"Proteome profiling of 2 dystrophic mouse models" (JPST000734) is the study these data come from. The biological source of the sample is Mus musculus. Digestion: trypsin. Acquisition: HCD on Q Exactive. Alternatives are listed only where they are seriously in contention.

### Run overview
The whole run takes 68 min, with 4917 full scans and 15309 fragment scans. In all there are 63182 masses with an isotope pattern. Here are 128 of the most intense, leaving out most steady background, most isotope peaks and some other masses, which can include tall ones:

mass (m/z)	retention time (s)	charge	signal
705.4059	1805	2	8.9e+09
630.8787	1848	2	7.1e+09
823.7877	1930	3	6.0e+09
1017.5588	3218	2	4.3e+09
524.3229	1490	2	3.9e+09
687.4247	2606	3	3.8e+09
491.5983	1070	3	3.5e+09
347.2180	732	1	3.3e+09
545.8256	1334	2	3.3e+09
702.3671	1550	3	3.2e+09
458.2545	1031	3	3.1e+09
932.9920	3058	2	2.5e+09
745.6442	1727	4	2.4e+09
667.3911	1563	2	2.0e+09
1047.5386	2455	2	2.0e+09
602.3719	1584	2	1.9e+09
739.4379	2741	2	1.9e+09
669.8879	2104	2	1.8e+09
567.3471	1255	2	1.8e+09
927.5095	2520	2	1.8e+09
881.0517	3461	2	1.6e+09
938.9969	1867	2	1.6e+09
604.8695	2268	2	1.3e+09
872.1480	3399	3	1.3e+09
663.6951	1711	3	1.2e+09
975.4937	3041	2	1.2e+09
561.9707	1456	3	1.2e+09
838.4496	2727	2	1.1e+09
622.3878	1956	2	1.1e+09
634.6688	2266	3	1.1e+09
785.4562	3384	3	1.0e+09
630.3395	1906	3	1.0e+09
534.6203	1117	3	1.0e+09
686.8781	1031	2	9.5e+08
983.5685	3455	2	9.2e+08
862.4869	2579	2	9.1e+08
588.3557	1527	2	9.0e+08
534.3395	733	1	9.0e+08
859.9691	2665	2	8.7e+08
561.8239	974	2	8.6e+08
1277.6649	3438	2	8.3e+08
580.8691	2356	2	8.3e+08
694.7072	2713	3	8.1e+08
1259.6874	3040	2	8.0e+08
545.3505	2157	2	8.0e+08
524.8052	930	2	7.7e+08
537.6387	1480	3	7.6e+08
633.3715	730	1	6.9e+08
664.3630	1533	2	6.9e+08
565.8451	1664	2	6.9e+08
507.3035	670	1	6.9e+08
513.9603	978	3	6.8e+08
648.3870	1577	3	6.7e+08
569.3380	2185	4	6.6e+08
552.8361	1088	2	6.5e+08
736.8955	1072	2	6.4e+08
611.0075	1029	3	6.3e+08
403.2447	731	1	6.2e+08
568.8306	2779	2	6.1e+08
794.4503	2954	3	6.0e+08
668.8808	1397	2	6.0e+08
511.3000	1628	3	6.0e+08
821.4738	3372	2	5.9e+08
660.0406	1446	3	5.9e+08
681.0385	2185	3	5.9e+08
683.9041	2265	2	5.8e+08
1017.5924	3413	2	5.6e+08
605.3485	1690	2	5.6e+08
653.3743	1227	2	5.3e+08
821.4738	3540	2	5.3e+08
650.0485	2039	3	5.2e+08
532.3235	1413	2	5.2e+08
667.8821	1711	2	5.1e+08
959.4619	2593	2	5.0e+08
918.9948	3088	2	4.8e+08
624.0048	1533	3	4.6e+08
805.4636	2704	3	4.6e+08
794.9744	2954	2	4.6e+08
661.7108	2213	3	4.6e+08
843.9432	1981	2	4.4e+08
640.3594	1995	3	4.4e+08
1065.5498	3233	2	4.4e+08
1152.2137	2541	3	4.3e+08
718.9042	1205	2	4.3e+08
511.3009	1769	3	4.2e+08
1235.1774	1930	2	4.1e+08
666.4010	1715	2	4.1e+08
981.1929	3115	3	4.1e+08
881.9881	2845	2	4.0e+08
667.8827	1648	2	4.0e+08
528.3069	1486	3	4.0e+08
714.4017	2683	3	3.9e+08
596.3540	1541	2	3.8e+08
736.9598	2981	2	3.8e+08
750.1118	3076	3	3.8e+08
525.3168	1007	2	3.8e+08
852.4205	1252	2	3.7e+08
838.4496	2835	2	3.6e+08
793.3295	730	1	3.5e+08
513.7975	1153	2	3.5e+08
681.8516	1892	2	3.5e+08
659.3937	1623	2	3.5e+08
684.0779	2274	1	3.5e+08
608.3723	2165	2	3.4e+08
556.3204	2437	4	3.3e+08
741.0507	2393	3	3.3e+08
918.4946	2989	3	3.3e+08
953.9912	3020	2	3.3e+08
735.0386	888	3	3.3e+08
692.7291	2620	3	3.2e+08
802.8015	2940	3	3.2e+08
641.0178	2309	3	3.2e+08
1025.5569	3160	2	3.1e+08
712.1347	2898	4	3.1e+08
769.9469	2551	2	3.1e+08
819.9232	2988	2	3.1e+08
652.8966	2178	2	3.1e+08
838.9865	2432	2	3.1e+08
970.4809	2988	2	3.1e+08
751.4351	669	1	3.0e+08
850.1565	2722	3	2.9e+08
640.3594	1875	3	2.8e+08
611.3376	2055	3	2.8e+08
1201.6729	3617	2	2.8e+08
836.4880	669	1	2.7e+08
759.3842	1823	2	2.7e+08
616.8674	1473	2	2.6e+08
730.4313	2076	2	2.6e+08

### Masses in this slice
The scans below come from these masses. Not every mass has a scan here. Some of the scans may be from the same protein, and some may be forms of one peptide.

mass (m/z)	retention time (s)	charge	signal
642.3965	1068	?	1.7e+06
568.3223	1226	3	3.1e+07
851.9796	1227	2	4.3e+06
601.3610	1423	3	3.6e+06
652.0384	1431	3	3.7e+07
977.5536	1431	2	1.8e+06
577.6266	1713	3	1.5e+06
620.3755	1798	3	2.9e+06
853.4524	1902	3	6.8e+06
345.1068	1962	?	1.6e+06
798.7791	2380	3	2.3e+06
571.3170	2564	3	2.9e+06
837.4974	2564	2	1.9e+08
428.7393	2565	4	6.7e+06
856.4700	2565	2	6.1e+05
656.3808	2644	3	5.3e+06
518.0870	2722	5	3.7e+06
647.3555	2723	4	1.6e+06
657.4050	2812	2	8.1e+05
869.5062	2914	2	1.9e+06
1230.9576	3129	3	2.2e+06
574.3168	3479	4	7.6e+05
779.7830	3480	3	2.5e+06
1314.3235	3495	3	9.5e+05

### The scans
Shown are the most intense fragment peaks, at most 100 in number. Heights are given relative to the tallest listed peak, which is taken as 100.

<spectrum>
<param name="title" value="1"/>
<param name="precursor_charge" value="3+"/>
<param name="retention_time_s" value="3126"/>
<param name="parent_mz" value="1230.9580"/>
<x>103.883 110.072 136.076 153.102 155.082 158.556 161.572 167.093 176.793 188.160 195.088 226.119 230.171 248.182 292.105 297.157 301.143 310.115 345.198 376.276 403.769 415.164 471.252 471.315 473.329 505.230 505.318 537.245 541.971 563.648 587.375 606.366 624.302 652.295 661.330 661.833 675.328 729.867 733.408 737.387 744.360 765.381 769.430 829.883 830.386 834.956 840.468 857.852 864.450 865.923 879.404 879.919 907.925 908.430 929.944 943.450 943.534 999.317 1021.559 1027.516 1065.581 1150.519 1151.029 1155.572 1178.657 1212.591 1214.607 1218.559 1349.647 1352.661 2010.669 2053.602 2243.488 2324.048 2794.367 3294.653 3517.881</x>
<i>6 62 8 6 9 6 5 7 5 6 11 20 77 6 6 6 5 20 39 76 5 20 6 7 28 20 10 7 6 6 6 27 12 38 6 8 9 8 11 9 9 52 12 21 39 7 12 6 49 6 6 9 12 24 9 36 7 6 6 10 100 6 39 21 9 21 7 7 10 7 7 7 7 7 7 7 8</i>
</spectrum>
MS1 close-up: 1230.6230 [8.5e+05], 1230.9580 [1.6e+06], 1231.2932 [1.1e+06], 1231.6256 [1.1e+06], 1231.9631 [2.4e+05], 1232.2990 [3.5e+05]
Call: (+229.16)-DC(+57.02)FIVYQGHHGDVGAPMADVILPGAAYTEK(+229.16) as its M+1 isotope - 99%
Fragment annotation:
110.072: imm H
136.076: imm Y
155.082: int. PG
167.093: int. GH-28
195.088: int. GH
226.119: int. GAP
230.171: whole tag
297.157: int. PGAA
310.115: int. HGD
345.198: b1
376.276: y1
415.164: int. PMAD
505.230: b2
505.318: y2
606.366: y3
624.302: a3
652.295: b3
675.328: b9^2
737.387: a4
765.381: b4
769.430: y4
829.883: b12^2
830.386: b12^2 isotope
840.468: y5
864.450: b5
907.925: b14^2
908.430: b14^2 isotope
943.450: b15^2
1027.516: b6
1065.581: y8
1150.519: b19^2
1151.029: b19^2 isotope
1155.572: b7
1178.657: y9
1212.591: b8
1349.647: b9
1352.661: b23-18^2

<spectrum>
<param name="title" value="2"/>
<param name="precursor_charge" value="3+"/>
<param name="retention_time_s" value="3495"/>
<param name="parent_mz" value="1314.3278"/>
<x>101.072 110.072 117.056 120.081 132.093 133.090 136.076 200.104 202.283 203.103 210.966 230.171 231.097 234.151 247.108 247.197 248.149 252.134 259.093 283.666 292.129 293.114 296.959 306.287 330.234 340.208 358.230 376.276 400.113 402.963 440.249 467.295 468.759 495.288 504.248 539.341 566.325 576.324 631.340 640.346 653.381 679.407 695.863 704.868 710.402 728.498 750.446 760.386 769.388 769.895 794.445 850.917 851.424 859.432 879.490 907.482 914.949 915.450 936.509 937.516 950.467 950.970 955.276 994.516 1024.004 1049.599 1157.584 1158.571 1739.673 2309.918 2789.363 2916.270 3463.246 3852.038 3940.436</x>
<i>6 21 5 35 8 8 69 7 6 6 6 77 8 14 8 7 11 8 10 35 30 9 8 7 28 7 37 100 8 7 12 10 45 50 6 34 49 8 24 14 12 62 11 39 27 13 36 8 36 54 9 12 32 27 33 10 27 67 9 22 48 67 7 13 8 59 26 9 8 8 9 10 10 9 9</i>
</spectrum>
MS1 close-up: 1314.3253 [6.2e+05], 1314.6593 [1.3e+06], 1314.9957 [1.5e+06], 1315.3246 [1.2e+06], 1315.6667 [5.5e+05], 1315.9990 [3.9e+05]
Call: (+229.16)-QHALAEGLTEEEYQAFLVYAAGVYSNM(+15.99)GNYK(+229.16) - 98%
Fragment annotation:
101.072: imm Q
110.072: imm H
120.081: imm F
136.076: imm Y
200.104: int. QA
203.103: int. TE-28
230.171: whole tag
231.097: int. TE
248.149: b2^2
259.093: int. EE
283.666: b3^2
292.129: int. YQ
293.114: int. EY
330.234: a1
340.208: b4^2
358.230: b1
376.276: y1
440.249: b6^2
467.295: a2
468.759: b7^2
495.288: b2
539.341: y2
566.325: b3
631.340: b10-18^2
640.346: b10^2
653.381: y3
679.407: b4
695.863: b11-18^2
704.868: b11^2
710.402: y4
750.446: b5
769.388: b12^2
769.895: b12^2 isotope
850.917: b13^2
879.490: b6
907.482: y6-64
914.949: b14^2
936.509: b7
950.467: b15^2
950.970: b15^2 isotope
994.516: y7-64
1024.004: b16^2
1049.599: b8
1157.584: y8-64

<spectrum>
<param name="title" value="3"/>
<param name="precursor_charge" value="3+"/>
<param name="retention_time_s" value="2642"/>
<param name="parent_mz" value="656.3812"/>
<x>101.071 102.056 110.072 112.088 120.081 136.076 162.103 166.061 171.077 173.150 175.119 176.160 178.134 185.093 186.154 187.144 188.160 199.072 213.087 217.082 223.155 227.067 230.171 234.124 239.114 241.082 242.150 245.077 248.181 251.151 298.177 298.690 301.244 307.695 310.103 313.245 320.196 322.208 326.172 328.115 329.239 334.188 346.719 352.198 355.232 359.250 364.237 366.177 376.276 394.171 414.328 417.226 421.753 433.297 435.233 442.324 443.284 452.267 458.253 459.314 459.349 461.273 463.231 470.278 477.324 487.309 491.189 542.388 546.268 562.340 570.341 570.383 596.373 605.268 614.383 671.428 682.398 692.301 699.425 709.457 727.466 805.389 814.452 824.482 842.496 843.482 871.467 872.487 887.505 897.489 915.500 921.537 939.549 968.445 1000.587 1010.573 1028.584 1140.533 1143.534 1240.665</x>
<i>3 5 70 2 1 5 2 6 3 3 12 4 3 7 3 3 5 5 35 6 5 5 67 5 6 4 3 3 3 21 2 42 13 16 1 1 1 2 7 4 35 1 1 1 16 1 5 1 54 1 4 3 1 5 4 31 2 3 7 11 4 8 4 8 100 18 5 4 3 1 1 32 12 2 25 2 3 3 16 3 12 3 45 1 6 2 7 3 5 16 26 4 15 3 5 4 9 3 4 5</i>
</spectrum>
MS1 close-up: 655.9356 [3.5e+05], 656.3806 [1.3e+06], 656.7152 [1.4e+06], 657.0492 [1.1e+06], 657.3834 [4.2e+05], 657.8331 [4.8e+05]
Call: (+229.16)-VLQEDTLPDLHTK(+229.16) - 99%
Fragment annotation:
101.071: imm Q
102.056: imm E
110.072: imm H
185.093: int. PD-28
199.072: int. DT-18
213.087: int. PD
217.082: int. DT
223.155: int. LH-28
227.067: int. ED-18
230.171: whole tag
239.114: int. HT
242.150: int. LQ
245.077: int. ED
251.151: int. LH
298.690: y3-18^2
301.244: a1
307.695: y3^2
326.172: int. LPD
329.239: b1
334.188: int. LHT-18
352.198: int. LHT
355.232: y4-18^2
359.250: y1-17
364.237: y4^2
366.177: int. DLH
376.276: y1
414.328: a2
421.753: y5^2
442.324: b2
459.314: y2-18
461.273: y6-18^2
463.231: int. PDLH
470.278: y6^2
477.324: y2
542.388: a3
570.383: b3
596.373: y3-18
614.383: y3
671.428: a4
682.398: b4-17
699.425: b4
709.457: y4-18
727.466: y4
814.452: b5
824.482: y5-18
842.496: y5
887.505: a6
897.489: b6-18
915.500: b6
921.537: y6-18
939.549: y6
1000.587: a7
1010.573: b7-18
1028.584: b7
1240.665: b9

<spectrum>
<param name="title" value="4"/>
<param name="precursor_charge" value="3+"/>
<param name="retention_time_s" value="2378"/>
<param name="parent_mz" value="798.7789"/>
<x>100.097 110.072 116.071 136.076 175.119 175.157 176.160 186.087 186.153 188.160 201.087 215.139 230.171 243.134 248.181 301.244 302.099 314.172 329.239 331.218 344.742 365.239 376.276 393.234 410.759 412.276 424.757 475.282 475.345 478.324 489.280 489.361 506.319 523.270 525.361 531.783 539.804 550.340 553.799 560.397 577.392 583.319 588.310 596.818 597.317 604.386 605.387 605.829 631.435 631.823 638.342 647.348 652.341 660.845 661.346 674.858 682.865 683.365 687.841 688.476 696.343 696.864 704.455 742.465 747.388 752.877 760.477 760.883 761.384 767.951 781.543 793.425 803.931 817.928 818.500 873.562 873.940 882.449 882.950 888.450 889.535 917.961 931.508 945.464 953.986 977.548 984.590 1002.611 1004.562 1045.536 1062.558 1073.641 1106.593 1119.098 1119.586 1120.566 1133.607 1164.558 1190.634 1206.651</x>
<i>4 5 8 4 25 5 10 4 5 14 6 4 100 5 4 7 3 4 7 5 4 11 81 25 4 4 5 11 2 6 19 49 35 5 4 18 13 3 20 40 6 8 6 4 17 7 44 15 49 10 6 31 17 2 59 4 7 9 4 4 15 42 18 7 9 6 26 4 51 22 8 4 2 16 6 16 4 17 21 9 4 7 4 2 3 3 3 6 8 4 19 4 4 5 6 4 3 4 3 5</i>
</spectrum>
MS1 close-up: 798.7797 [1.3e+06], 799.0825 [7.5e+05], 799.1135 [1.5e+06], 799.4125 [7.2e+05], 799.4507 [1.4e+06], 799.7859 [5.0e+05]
Call: (+229.16)-TK(+229.16)C(+57.02)EESQAELEAALK(+229.16) - 99%
Fragment annotation:
201.087: int. AE
215.139: int. EL-28
230.171: whole tag
243.134: int. EL
314.172: int. AEL
331.218: b1
344.742: b2^2
376.276: y1
424.757: b3^2
489.280: b4^2
489.361: y2
553.799: b5^2
560.397: y3
588.310: b6-18^2
597.317: b6^2
631.435: y4
652.341: b7-18^2
661.346: b7^2
688.476: b2
696.864: b8^2
742.465: y5-18
752.877: b9-17^2
760.477: y5
761.384: b9^2
817.928: b10^2
873.562: y6
873.940: b11-17^2
882.449: b11^2
882.950: b11^2 isotope
917.961: b12^2
977.548: b4
984.590: y7-18
1002.611: y7
1073.641: y8
1106.593: b5

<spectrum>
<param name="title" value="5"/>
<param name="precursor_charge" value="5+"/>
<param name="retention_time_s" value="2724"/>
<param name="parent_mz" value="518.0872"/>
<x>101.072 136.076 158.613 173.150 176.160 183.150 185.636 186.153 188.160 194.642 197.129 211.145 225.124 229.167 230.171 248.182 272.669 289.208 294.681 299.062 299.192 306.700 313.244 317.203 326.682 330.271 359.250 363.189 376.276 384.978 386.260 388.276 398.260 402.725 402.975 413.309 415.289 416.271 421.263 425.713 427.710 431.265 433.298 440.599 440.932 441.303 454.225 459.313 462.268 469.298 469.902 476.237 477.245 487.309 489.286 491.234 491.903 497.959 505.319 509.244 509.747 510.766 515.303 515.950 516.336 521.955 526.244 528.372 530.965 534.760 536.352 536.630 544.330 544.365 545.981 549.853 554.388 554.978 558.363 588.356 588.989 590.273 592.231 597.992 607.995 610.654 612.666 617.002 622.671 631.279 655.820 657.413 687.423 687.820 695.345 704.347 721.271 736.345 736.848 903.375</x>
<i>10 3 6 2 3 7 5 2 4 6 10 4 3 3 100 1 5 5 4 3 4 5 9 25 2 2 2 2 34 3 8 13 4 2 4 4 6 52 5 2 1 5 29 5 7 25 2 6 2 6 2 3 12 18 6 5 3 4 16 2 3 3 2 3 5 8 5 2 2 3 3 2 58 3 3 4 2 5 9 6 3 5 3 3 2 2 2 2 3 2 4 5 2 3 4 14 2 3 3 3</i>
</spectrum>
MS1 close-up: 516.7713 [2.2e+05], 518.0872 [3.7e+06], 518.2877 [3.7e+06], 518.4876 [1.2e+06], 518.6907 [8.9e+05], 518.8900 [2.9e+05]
Call: (+229.16)-SVQITK(+229.16)PLEDVEVM(+15.99)EK(+229.16) with a calcium ion in place of two protons (+37.947 Da) (unlocalised) - 90%
Fragment annotation:
101.072: imm Q
230.171: whole tag
289.208: a1
294.681: y3-64^2
317.203: b1
326.682: y3^2
359.250: y1-17
376.276: y1
388.276: a2
398.260: b2-18
416.271: b2
477.245: y6-64^2
487.309: y2-18
505.319: y2
509.244: y6^2
516.336: a3
544.330: b3
549.853: b6-17^2
558.363: b6^2
588.356: y3-64
631.279: y8^2
655.820: y9-64^2
657.413: b4
687.423: y4-64
687.820: y9^2
704.347: y10-64^2
721.271: int. PLEDVE(+37.95)
736.345: y10^2
736.848: y10^2 isotope

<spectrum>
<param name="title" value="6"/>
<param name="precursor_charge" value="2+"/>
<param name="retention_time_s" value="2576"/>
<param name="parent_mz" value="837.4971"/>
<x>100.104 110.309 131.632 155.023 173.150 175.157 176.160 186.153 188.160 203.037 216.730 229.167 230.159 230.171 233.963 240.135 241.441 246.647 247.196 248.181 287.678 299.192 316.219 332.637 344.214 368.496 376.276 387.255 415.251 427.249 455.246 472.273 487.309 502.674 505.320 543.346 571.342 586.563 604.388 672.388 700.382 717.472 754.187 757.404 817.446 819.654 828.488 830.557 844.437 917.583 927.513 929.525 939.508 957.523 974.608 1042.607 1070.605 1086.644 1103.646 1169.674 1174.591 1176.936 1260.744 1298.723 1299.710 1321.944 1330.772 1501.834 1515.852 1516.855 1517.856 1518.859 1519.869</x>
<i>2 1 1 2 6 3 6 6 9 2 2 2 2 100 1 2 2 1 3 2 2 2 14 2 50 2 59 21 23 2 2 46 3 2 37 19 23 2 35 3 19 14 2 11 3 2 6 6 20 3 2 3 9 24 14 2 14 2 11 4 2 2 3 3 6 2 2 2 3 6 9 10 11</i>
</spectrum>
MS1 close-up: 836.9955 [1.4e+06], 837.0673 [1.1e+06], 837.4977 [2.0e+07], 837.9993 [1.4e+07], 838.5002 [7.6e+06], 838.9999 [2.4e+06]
Call: (+229.16)-NAGVEGSLIVEK(+229.16) - 99%
Fragment annotation:
230.171: whole tag
316.219: a1
344.214: b1
376.276: y1
387.255: a2
415.251: b2
455.246: b3-17
472.273: b3
487.309: y2-18
505.320: y2
543.346: a4
571.342: b4
604.388: y3
672.388: a5
700.382: b5
717.472: y4
757.404: b6
828.488: parent-18^2
830.557: y5
844.437: b7
917.583: y6
929.525: a8
939.508: b8-18
957.523: b8
974.608: y7
1042.607: a9
1070.605: b9
1103.646: y8
1169.674: b10
1298.723: b11
1330.772: y11

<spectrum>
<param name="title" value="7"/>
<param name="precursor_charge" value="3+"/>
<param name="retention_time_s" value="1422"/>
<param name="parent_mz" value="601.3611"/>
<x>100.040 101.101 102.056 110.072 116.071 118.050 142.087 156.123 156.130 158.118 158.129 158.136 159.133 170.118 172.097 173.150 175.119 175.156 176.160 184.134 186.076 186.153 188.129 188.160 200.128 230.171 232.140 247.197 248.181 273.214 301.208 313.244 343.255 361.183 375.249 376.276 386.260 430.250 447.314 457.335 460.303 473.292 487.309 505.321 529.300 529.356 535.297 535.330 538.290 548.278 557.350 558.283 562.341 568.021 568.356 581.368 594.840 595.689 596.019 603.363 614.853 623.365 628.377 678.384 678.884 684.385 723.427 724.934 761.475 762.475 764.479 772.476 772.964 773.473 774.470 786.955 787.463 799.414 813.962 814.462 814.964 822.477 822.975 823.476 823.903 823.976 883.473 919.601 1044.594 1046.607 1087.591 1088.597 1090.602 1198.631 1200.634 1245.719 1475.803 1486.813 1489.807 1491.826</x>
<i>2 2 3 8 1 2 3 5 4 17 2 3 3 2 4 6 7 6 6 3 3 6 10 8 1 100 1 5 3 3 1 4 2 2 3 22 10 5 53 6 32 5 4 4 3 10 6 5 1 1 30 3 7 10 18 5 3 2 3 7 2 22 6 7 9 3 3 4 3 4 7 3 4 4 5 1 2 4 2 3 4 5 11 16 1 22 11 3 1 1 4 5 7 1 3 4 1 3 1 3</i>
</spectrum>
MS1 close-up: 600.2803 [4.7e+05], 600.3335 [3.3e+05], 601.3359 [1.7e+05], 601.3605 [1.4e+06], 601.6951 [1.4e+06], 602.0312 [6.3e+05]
Call: (+229.16)-VK(+100.02)PNDK(+229.16)DAK(+229.16) - 90%
Fragment annotation:
230.171: whole tag
376.276: y1
447.314: y2
460.303: y4^2
529.356: a2
557.350: b2
562.341: y3
595.689: parent-17^3
596.019: parent-17^3 isotope
614.853: y7-17^2
623.365: y7^2
678.384: b7^2
678.884: b7^2 isotope
684.385: int. PNDK(+229.16)
799.414: int. PNDK(+229.16)D
883.473: b5
919.601: y4
1245.719: y7

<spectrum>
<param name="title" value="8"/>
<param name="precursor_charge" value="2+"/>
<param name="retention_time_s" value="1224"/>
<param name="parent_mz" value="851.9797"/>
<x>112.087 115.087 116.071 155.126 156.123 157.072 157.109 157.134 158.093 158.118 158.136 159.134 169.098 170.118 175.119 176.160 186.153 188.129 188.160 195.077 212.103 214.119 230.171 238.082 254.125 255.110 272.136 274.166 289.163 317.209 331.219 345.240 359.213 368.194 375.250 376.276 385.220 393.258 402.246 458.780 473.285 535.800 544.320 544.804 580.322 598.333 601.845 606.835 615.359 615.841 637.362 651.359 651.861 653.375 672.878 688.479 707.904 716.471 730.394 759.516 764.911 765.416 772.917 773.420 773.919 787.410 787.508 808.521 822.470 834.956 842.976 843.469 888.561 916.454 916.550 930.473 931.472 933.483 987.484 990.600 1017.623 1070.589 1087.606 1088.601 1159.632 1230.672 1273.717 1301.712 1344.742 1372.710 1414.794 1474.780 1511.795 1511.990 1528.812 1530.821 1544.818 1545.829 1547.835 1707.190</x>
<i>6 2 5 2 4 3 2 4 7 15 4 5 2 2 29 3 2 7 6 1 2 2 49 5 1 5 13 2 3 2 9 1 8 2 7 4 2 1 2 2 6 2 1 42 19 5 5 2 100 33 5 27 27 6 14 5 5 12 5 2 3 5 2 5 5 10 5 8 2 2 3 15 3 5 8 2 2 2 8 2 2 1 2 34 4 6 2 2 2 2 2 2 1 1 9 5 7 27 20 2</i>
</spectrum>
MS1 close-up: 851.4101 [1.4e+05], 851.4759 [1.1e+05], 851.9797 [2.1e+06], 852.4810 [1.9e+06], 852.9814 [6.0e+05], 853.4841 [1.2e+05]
Call: (+229.16)-EK(+229.16)AEGDAAALNR - 99%
Fragment annotation:
112.087: imm R-17
157.109: y1-18
158.093: y1-17
175.119: y1
214.119: int. AAA
230.171: whole tag
272.136: y2-17
289.163: y2
331.219: a1
359.213: b1
385.220: y3-17
402.246: y3
473.285: y4
535.800: b6-18^2
544.320: y5
544.804: b6^2
580.322: b7^2
598.333: y6-17
606.835: b8-18^2
615.359: y6
615.841: b8^2
651.359: b9^2
651.861: b9^2 isotope
672.878: y11^2
688.479: a2
707.904: b10^2
716.471: b2
759.516: a3
787.410: y8
787.508: b3
842.976: parent-18^2
843.469: parent-17^2
888.561: a4
916.454: y9
916.550: b4
987.484: y10
1070.589: b6-18
1088.601: b6
1159.632: b7
1230.672: b8
1273.717: a9
1301.712: b9
1344.742: y11
1414.794: b10

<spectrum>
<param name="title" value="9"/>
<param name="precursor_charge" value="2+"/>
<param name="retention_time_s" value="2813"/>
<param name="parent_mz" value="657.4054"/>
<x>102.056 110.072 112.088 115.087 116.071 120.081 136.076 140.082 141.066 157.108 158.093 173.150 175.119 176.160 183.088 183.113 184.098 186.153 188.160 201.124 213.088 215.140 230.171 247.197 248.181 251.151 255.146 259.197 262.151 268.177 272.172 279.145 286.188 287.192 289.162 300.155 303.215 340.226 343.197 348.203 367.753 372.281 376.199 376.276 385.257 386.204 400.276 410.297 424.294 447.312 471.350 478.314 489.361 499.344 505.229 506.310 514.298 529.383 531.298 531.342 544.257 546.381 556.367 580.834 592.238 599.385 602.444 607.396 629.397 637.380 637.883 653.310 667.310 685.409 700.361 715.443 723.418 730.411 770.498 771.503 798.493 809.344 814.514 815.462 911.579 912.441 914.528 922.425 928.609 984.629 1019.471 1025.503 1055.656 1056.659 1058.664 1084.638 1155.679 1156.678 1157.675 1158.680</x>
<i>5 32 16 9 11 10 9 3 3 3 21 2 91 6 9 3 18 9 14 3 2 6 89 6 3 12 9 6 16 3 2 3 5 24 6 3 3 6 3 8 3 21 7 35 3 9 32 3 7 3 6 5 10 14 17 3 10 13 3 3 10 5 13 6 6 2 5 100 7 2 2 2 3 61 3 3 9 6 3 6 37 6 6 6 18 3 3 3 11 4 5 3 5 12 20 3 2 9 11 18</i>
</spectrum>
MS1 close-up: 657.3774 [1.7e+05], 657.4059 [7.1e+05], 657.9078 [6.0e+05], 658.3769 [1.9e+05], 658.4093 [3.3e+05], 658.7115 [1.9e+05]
Call: (+229.16)-GLVGEIIK(+100.02)R - 90%
Fragment annotation:
102.056: imm E
112.088: imm R-17
157.108: y1-18
158.093: y1-17
175.119: y1
230.171: whole tag
259.197: a1
287.192: b1
300.155: int. GEI
372.281: a2
386.204: y2-17
400.276: b2
471.350: a3
499.344: b3
556.367: b4
629.397: y4
685.409: b5
770.498: a6
798.493: b6
815.462: y6
911.579: b7
914.528: y7

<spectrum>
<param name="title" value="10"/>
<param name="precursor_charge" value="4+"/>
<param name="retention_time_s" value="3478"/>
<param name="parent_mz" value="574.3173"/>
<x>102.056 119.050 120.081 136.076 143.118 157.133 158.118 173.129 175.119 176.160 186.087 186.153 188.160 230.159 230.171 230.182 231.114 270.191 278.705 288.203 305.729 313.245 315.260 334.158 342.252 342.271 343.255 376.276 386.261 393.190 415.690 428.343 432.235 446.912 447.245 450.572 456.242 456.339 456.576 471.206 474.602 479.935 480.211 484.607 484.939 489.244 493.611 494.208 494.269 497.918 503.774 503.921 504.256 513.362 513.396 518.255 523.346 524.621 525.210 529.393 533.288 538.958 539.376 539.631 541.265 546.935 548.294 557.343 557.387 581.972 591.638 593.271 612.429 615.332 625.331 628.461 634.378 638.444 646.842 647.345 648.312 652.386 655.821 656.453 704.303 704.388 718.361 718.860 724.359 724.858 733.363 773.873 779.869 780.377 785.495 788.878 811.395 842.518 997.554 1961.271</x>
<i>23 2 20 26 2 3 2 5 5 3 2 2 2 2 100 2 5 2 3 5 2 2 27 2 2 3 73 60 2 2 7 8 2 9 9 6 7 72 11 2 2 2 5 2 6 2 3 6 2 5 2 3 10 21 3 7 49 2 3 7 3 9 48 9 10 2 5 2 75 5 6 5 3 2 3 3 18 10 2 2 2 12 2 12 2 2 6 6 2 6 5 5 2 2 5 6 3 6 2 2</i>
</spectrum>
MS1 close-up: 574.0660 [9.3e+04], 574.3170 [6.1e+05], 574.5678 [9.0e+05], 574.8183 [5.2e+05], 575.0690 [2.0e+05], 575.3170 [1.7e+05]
Call: no reliable match

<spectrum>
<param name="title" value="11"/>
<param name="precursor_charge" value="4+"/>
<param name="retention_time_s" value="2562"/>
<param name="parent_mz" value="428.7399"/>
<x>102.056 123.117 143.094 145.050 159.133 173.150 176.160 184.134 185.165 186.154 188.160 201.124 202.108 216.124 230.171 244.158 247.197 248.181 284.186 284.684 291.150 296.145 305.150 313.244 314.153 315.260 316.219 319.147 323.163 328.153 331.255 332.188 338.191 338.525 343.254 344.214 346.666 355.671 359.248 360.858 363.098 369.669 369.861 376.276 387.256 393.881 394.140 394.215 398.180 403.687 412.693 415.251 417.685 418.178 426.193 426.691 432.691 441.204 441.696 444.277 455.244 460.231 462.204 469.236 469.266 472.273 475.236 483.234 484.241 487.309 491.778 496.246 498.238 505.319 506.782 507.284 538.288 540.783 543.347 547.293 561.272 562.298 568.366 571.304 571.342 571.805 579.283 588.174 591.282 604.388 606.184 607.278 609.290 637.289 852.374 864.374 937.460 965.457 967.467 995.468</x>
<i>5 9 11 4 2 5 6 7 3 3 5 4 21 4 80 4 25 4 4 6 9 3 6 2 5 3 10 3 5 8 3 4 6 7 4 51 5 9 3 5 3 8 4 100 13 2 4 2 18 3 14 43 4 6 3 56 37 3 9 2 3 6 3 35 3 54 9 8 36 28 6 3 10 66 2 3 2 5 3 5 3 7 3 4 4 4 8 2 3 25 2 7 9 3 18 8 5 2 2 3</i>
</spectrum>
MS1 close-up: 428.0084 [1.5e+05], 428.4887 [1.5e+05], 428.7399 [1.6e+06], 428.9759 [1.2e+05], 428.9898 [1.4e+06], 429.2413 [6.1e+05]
Relative to scan 6, the neutral mass is about 37.95 Da heavier. Shared peaks include that scan's b1, b2, b3, b4, y1, y2 and y3. Shifted by that mass: that scan's b8 to 995.468.
Call: (+229.16)-NAGVEGSLIVEK(+229.16) plus a calcium ion in place of two protons (+37.947 Da), site not determined - 90%
Fragment annotation:
102.056: imm E
230.171: whole tag
244.158: y2-18^2
316.219: a1
344.214: b1
359.248: y1-17
376.276: y1
387.256: a2
415.251: b2
444.277: a3
455.244: b3-17
472.273: b3
487.309: y2-18
505.319: y2
543.347: a4
562.298: y8-18^2
571.304: y8^2
571.342: b4
571.805: y8^2 isotope
604.388: y3
864.374: b7-18
995.468: b8

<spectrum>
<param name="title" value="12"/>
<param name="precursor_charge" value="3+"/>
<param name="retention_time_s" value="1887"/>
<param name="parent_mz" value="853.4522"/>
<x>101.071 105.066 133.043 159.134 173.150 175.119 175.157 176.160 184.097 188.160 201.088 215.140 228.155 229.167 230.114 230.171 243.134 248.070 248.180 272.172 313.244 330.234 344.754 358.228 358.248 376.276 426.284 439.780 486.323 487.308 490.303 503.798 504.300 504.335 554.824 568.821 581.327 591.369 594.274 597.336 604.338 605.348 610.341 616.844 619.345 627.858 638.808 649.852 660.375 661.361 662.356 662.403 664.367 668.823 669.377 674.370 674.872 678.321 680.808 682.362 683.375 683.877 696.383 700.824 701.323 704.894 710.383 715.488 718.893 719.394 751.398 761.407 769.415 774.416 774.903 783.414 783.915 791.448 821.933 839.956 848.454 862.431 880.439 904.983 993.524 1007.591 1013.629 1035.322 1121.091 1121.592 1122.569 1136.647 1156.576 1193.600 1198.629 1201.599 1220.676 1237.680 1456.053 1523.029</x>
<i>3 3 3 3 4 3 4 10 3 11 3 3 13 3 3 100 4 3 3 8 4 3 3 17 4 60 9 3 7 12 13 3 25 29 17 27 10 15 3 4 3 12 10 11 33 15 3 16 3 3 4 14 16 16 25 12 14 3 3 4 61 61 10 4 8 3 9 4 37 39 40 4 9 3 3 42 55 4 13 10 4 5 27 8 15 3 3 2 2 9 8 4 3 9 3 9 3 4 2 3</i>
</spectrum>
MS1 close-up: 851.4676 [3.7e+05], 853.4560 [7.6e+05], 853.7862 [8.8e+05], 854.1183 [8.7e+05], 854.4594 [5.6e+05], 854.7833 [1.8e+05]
Call: (+229.16)-QK(+229.16)YEETQAELESC(+57.02)QK(+229.16) - 99%
Fragment annotation:
101.071: imm Q
133.043: imm C(cam)
201.088: int. AE
215.140: int. EL-28
230.114: int. TQ
230.171: whole tag
243.134: int. EL
248.070: int. SC(+57.02)
330.234: a1
358.228: b1
358.248: b2^2
376.276: y1
439.780: b3^2
486.323: y2-18
487.308: y2-17
504.300: b4^2
504.335: y2
568.821: b5^2
610.341: b6-18^2
619.345: b6^2
664.367: y3
674.370: b7-18^2
674.872: b7-18^2 isotope
683.375: b7^2
683.877: b7^2 isotope
710.383: b8-17^2
715.488: b2
718.893: b8^2
719.394: b8^2 isotope
751.398: y4
774.416: b9-18^2
774.903: b9-17^2
783.414: b9^2
783.915: b9^2 isotope
839.956: b10^2
862.431: y5-18
880.439: y5
993.524: y6
1007.591: b4
1122.569: y7
1136.647: b5
1193.600: y8
1237.680: b6

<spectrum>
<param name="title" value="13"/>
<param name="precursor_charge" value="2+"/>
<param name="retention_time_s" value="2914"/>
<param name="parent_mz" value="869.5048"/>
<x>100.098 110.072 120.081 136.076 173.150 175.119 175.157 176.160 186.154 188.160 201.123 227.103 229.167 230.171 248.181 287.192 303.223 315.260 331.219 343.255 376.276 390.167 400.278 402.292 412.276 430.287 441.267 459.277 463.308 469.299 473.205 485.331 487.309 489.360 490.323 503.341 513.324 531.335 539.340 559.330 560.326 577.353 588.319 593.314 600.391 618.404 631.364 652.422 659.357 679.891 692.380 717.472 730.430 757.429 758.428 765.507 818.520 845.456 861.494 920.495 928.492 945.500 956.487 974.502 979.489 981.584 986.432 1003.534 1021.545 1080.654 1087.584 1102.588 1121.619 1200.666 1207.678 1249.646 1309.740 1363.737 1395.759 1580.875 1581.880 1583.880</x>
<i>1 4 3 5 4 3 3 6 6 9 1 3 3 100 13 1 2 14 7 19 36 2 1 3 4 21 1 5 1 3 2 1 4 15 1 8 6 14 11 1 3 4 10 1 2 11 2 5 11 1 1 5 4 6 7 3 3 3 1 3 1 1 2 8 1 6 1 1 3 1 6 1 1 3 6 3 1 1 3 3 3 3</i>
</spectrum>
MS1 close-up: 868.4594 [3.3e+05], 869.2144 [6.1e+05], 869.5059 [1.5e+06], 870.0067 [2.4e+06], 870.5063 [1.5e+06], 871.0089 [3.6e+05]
Call: (+229.16)-LSTPEYTVELK(+229.16) - 99%
Fragment annotation:
136.076: imm Y
201.123: int. TV
227.103: int. PE
230.171: whole tag
315.260: a1
343.255: b1
376.276: y1
390.167: int. PEY
402.292: a2
412.276: b2-18
430.287: b2
489.360: y2
503.341: a3
513.324: b3-18
531.335: b3
600.391: y3-18
618.404: y3
717.472: y4
757.429: b5
818.520: y5
920.495: b6
981.584: y6
1003.534: b7-18
1021.545: b7
1207.678: y8
1249.646: b9
1395.759: y10

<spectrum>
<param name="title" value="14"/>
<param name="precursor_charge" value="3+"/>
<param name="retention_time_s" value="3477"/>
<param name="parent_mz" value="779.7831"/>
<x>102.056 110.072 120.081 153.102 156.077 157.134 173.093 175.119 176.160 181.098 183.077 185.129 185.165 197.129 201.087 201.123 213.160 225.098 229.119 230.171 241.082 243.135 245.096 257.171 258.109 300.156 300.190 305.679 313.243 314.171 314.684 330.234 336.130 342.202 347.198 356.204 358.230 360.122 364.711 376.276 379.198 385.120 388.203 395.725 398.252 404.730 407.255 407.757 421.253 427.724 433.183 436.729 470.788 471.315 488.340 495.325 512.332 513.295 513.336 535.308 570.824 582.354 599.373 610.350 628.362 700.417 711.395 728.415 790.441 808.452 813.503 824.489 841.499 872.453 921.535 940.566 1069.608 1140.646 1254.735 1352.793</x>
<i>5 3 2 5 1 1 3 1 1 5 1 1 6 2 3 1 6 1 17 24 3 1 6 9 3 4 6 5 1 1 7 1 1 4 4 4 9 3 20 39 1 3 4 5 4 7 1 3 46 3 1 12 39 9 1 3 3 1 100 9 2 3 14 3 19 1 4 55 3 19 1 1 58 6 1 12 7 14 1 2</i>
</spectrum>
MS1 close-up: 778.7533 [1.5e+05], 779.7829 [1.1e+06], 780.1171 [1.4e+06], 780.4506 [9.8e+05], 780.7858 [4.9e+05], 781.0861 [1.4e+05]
Call: (+229.16)-QIQELVEAIVLPM(+15.99)N(+0.98)HK(+229.16) - 95%
Fragment annotation:
102.056: imm E
110.072: imm H
157.134: int. AI-28
173.093: int. EA-28
183.077: int. EA-18
185.129: int. AI
185.165: int. LV-28
201.087: int. EA
201.123: int. VE-28
213.160: int. LV
229.119: int. VE
230.171: whole tag
243.135: int. EL
245.096: int. PM(+15.99)
257.171: y2^2
258.109: int. QE
300.156: int. VEA
314.171: int. EAI
314.684: y3^2
330.234: a1
342.202: int. ELV
356.204: y4-64^2
358.230: b1
360.122: int. PM(+15.99)N(+0.98)
376.276: y1
388.203: y4^2
404.730: y5-64^2
436.729: y5^2
471.315: b2
495.325: y2-18
513.336: y2
599.373: b3
610.350: y3-18
628.362: y3
700.417: a4
711.395: b4-17
728.415: b4
808.452: y5-64
813.503: a5
841.499: b5
872.453: y5
921.535: y6-64
940.566: b6
1069.608: b7
1140.646: b8
1352.793: b10

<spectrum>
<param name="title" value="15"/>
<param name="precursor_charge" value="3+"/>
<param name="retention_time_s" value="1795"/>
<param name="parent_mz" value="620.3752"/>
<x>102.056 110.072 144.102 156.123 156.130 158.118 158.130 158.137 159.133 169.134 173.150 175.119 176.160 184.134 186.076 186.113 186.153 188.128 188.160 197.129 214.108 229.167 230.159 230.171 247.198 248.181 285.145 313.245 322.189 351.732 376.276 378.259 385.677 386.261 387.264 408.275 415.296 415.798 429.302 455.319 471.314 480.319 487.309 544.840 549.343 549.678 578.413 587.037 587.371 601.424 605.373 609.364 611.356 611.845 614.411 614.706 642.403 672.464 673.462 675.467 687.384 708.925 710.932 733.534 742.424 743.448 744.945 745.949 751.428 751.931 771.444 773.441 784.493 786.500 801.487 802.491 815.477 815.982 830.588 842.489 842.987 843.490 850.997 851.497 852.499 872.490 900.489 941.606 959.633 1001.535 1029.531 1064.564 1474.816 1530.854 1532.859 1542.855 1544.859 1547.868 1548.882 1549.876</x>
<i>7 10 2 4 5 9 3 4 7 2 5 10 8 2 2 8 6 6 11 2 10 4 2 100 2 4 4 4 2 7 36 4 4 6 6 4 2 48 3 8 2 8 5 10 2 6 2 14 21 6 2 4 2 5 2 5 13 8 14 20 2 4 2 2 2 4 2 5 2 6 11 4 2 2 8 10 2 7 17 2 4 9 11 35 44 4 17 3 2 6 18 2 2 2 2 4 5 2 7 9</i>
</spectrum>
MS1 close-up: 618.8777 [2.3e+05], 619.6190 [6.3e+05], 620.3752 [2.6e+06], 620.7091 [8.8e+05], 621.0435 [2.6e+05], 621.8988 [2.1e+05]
Call: (+229.16)-LAK(+100.02)EEEPK(+229.16)K(+229.16) - 90%
Fragment annotation:
102.056: imm E
230.171: whole tag
376.276: y1
415.798: y3^2
471.314: y4-18^2
480.319: y4^2
544.840: y5^2
609.364: y6^2
614.411: a3
614.706: parent-17^3
642.403: b3
733.534: y2
742.424: b8^2
743.448: a4
771.444: b4
830.588: y3
872.490: a5
900.489: b5
959.633: y4
1001.535: a6
1029.531: b6

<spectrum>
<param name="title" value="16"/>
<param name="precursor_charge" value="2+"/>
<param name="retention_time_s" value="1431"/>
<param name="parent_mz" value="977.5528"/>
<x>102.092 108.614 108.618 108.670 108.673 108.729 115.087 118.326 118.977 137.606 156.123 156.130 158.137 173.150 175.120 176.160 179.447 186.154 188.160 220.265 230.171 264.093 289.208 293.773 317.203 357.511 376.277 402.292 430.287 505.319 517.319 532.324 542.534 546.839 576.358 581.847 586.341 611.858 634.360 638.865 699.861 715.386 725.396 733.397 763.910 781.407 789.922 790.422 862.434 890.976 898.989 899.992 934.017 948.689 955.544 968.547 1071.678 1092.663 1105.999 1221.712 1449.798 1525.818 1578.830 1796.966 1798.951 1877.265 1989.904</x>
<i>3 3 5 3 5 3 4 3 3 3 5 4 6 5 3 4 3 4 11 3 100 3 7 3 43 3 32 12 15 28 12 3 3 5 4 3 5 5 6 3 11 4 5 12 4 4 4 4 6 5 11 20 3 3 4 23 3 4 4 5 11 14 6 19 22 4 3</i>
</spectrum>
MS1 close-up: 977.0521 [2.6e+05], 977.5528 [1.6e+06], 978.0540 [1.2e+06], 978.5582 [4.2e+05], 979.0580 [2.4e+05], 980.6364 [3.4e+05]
Call: (+229.16)-SLSSEETK(+229.16)EEK(+229.16) - 99%
Fragment annotation:
230.171: whole tag
289.208: a1
317.203: b1
376.277: y1
402.292: a2
430.287: b2
505.319: y2
517.319: b3
546.839: y5^2
586.341: b4-18
634.360: y3
715.386: b5-18
725.396: b9^2
733.397: b5
781.407: b10-17^2
789.922: b10^2
790.422: b10^2 isotope
862.434: b6
968.547: parent-18^2
1092.663: y5
1221.712: y6
1449.798: b9
1578.830: b10

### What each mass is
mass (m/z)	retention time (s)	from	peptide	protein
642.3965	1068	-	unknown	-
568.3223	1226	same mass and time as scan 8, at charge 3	(+229.16)-EK(+229.16)AEGDAAALNR	Tpm4
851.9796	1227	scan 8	(+229.16)-EK(+229.16)AEGDAAALNR	Tpm4
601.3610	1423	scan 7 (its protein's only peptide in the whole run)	(+229.16)-VK(+100.02)PNDK(+229.16)DAK(+229.16)	Ppp5c (rests on one peptide)
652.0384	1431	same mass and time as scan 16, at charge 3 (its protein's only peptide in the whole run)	(+229.16)-SLSSEETK(+229.16)EEK(+229.16)	Sra1 (rests on one peptide)
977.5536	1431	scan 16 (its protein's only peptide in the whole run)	(+229.16)-SLSSEETK(+229.16)EEK(+229.16)	Sra1 (rests on one peptide)
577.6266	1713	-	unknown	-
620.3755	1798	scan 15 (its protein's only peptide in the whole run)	(+229.16)-LAK(+100.02)EEEPK(+229.16)K(+229.16)	Apool (rests on one peptide)
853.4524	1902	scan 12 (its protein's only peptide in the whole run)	(+229.16)-QK(+229.16)YEETQAELESC(+57.02)QK(+229.16)	Myh8 (rests on one peptide)
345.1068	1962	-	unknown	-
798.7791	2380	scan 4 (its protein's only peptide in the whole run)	(+229.16)-TK(+229.16)C(+57.02)EESQAELEAALK(+229.16)	Myh3 (rests on one peptide)
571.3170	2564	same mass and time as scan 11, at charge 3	(+229.16)-NAGVEGSLIVEK(+229.16) + a calcium ion in place of two protons (+37.947 Da) (site open)	Hspd1
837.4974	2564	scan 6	(+229.16)-NAGVEGSLIVEK(+229.16)	Hspd1
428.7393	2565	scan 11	(+229.16)-NAGVEGSLIVEK(+229.16) with a calcium ion in place of two protons (+37.947 Da) (unlocalised)	Hspd1
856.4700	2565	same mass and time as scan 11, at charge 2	(+229.16)-NAGVEGSLIVEK(+229.16) and a calcium ion in place of two protons (+37.947 Da), position not fixed by the fragments	Hspd1
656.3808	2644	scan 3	(+229.16)-VLQEDTLPDLHTK(+229.16)	Bsg
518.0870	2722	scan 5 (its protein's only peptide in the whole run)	(+229.16)-SVQITK(+229.16)PLEDVEVM(+15.99)EK(+229.16) and a calcium ion in place of two protons (+37.947 Da), position not fixed by the fragments	Obscn (rests on one peptide)
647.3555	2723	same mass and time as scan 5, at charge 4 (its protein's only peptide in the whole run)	(+229.16)-SVQITK(+229.16)PLEDVEVM(+15.99)EK(+229.16) and a calcium ion in place of two protons (+37.947 Da), position not fixed by the fragments	Obscn (rests on one peptide)
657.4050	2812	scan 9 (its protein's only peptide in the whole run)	(+229.16)-GLVGEIIK(+100.02)R	Nme1nme2 (or a close relative) (rests on one peptide)
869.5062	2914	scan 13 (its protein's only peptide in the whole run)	(+229.16)-LSTPEYTVELK(+229.16)	Arhgap27 (rests on one peptide)
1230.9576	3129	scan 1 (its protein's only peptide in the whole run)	(+229.16)-DC(+57.02)FIVYQGHHGDVGAPMADVILPGAAYTEK(+229.16) as its M+1 isotope	Ndufs1 (rests on one peptide)
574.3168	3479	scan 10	unknown	-
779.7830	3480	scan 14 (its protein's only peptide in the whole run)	(+229.16)-QIQELVEAIVLPM(+15.99)N(+0.98)HK(+229.16)	Psmc3 (rests on one peptide)
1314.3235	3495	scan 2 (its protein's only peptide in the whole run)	(+229.16)-QHALAEGLTEEEYQAFLVYAAGVYSNM(+15.99)GNYK(+229.16)	Dpp3 (rests on one peptide)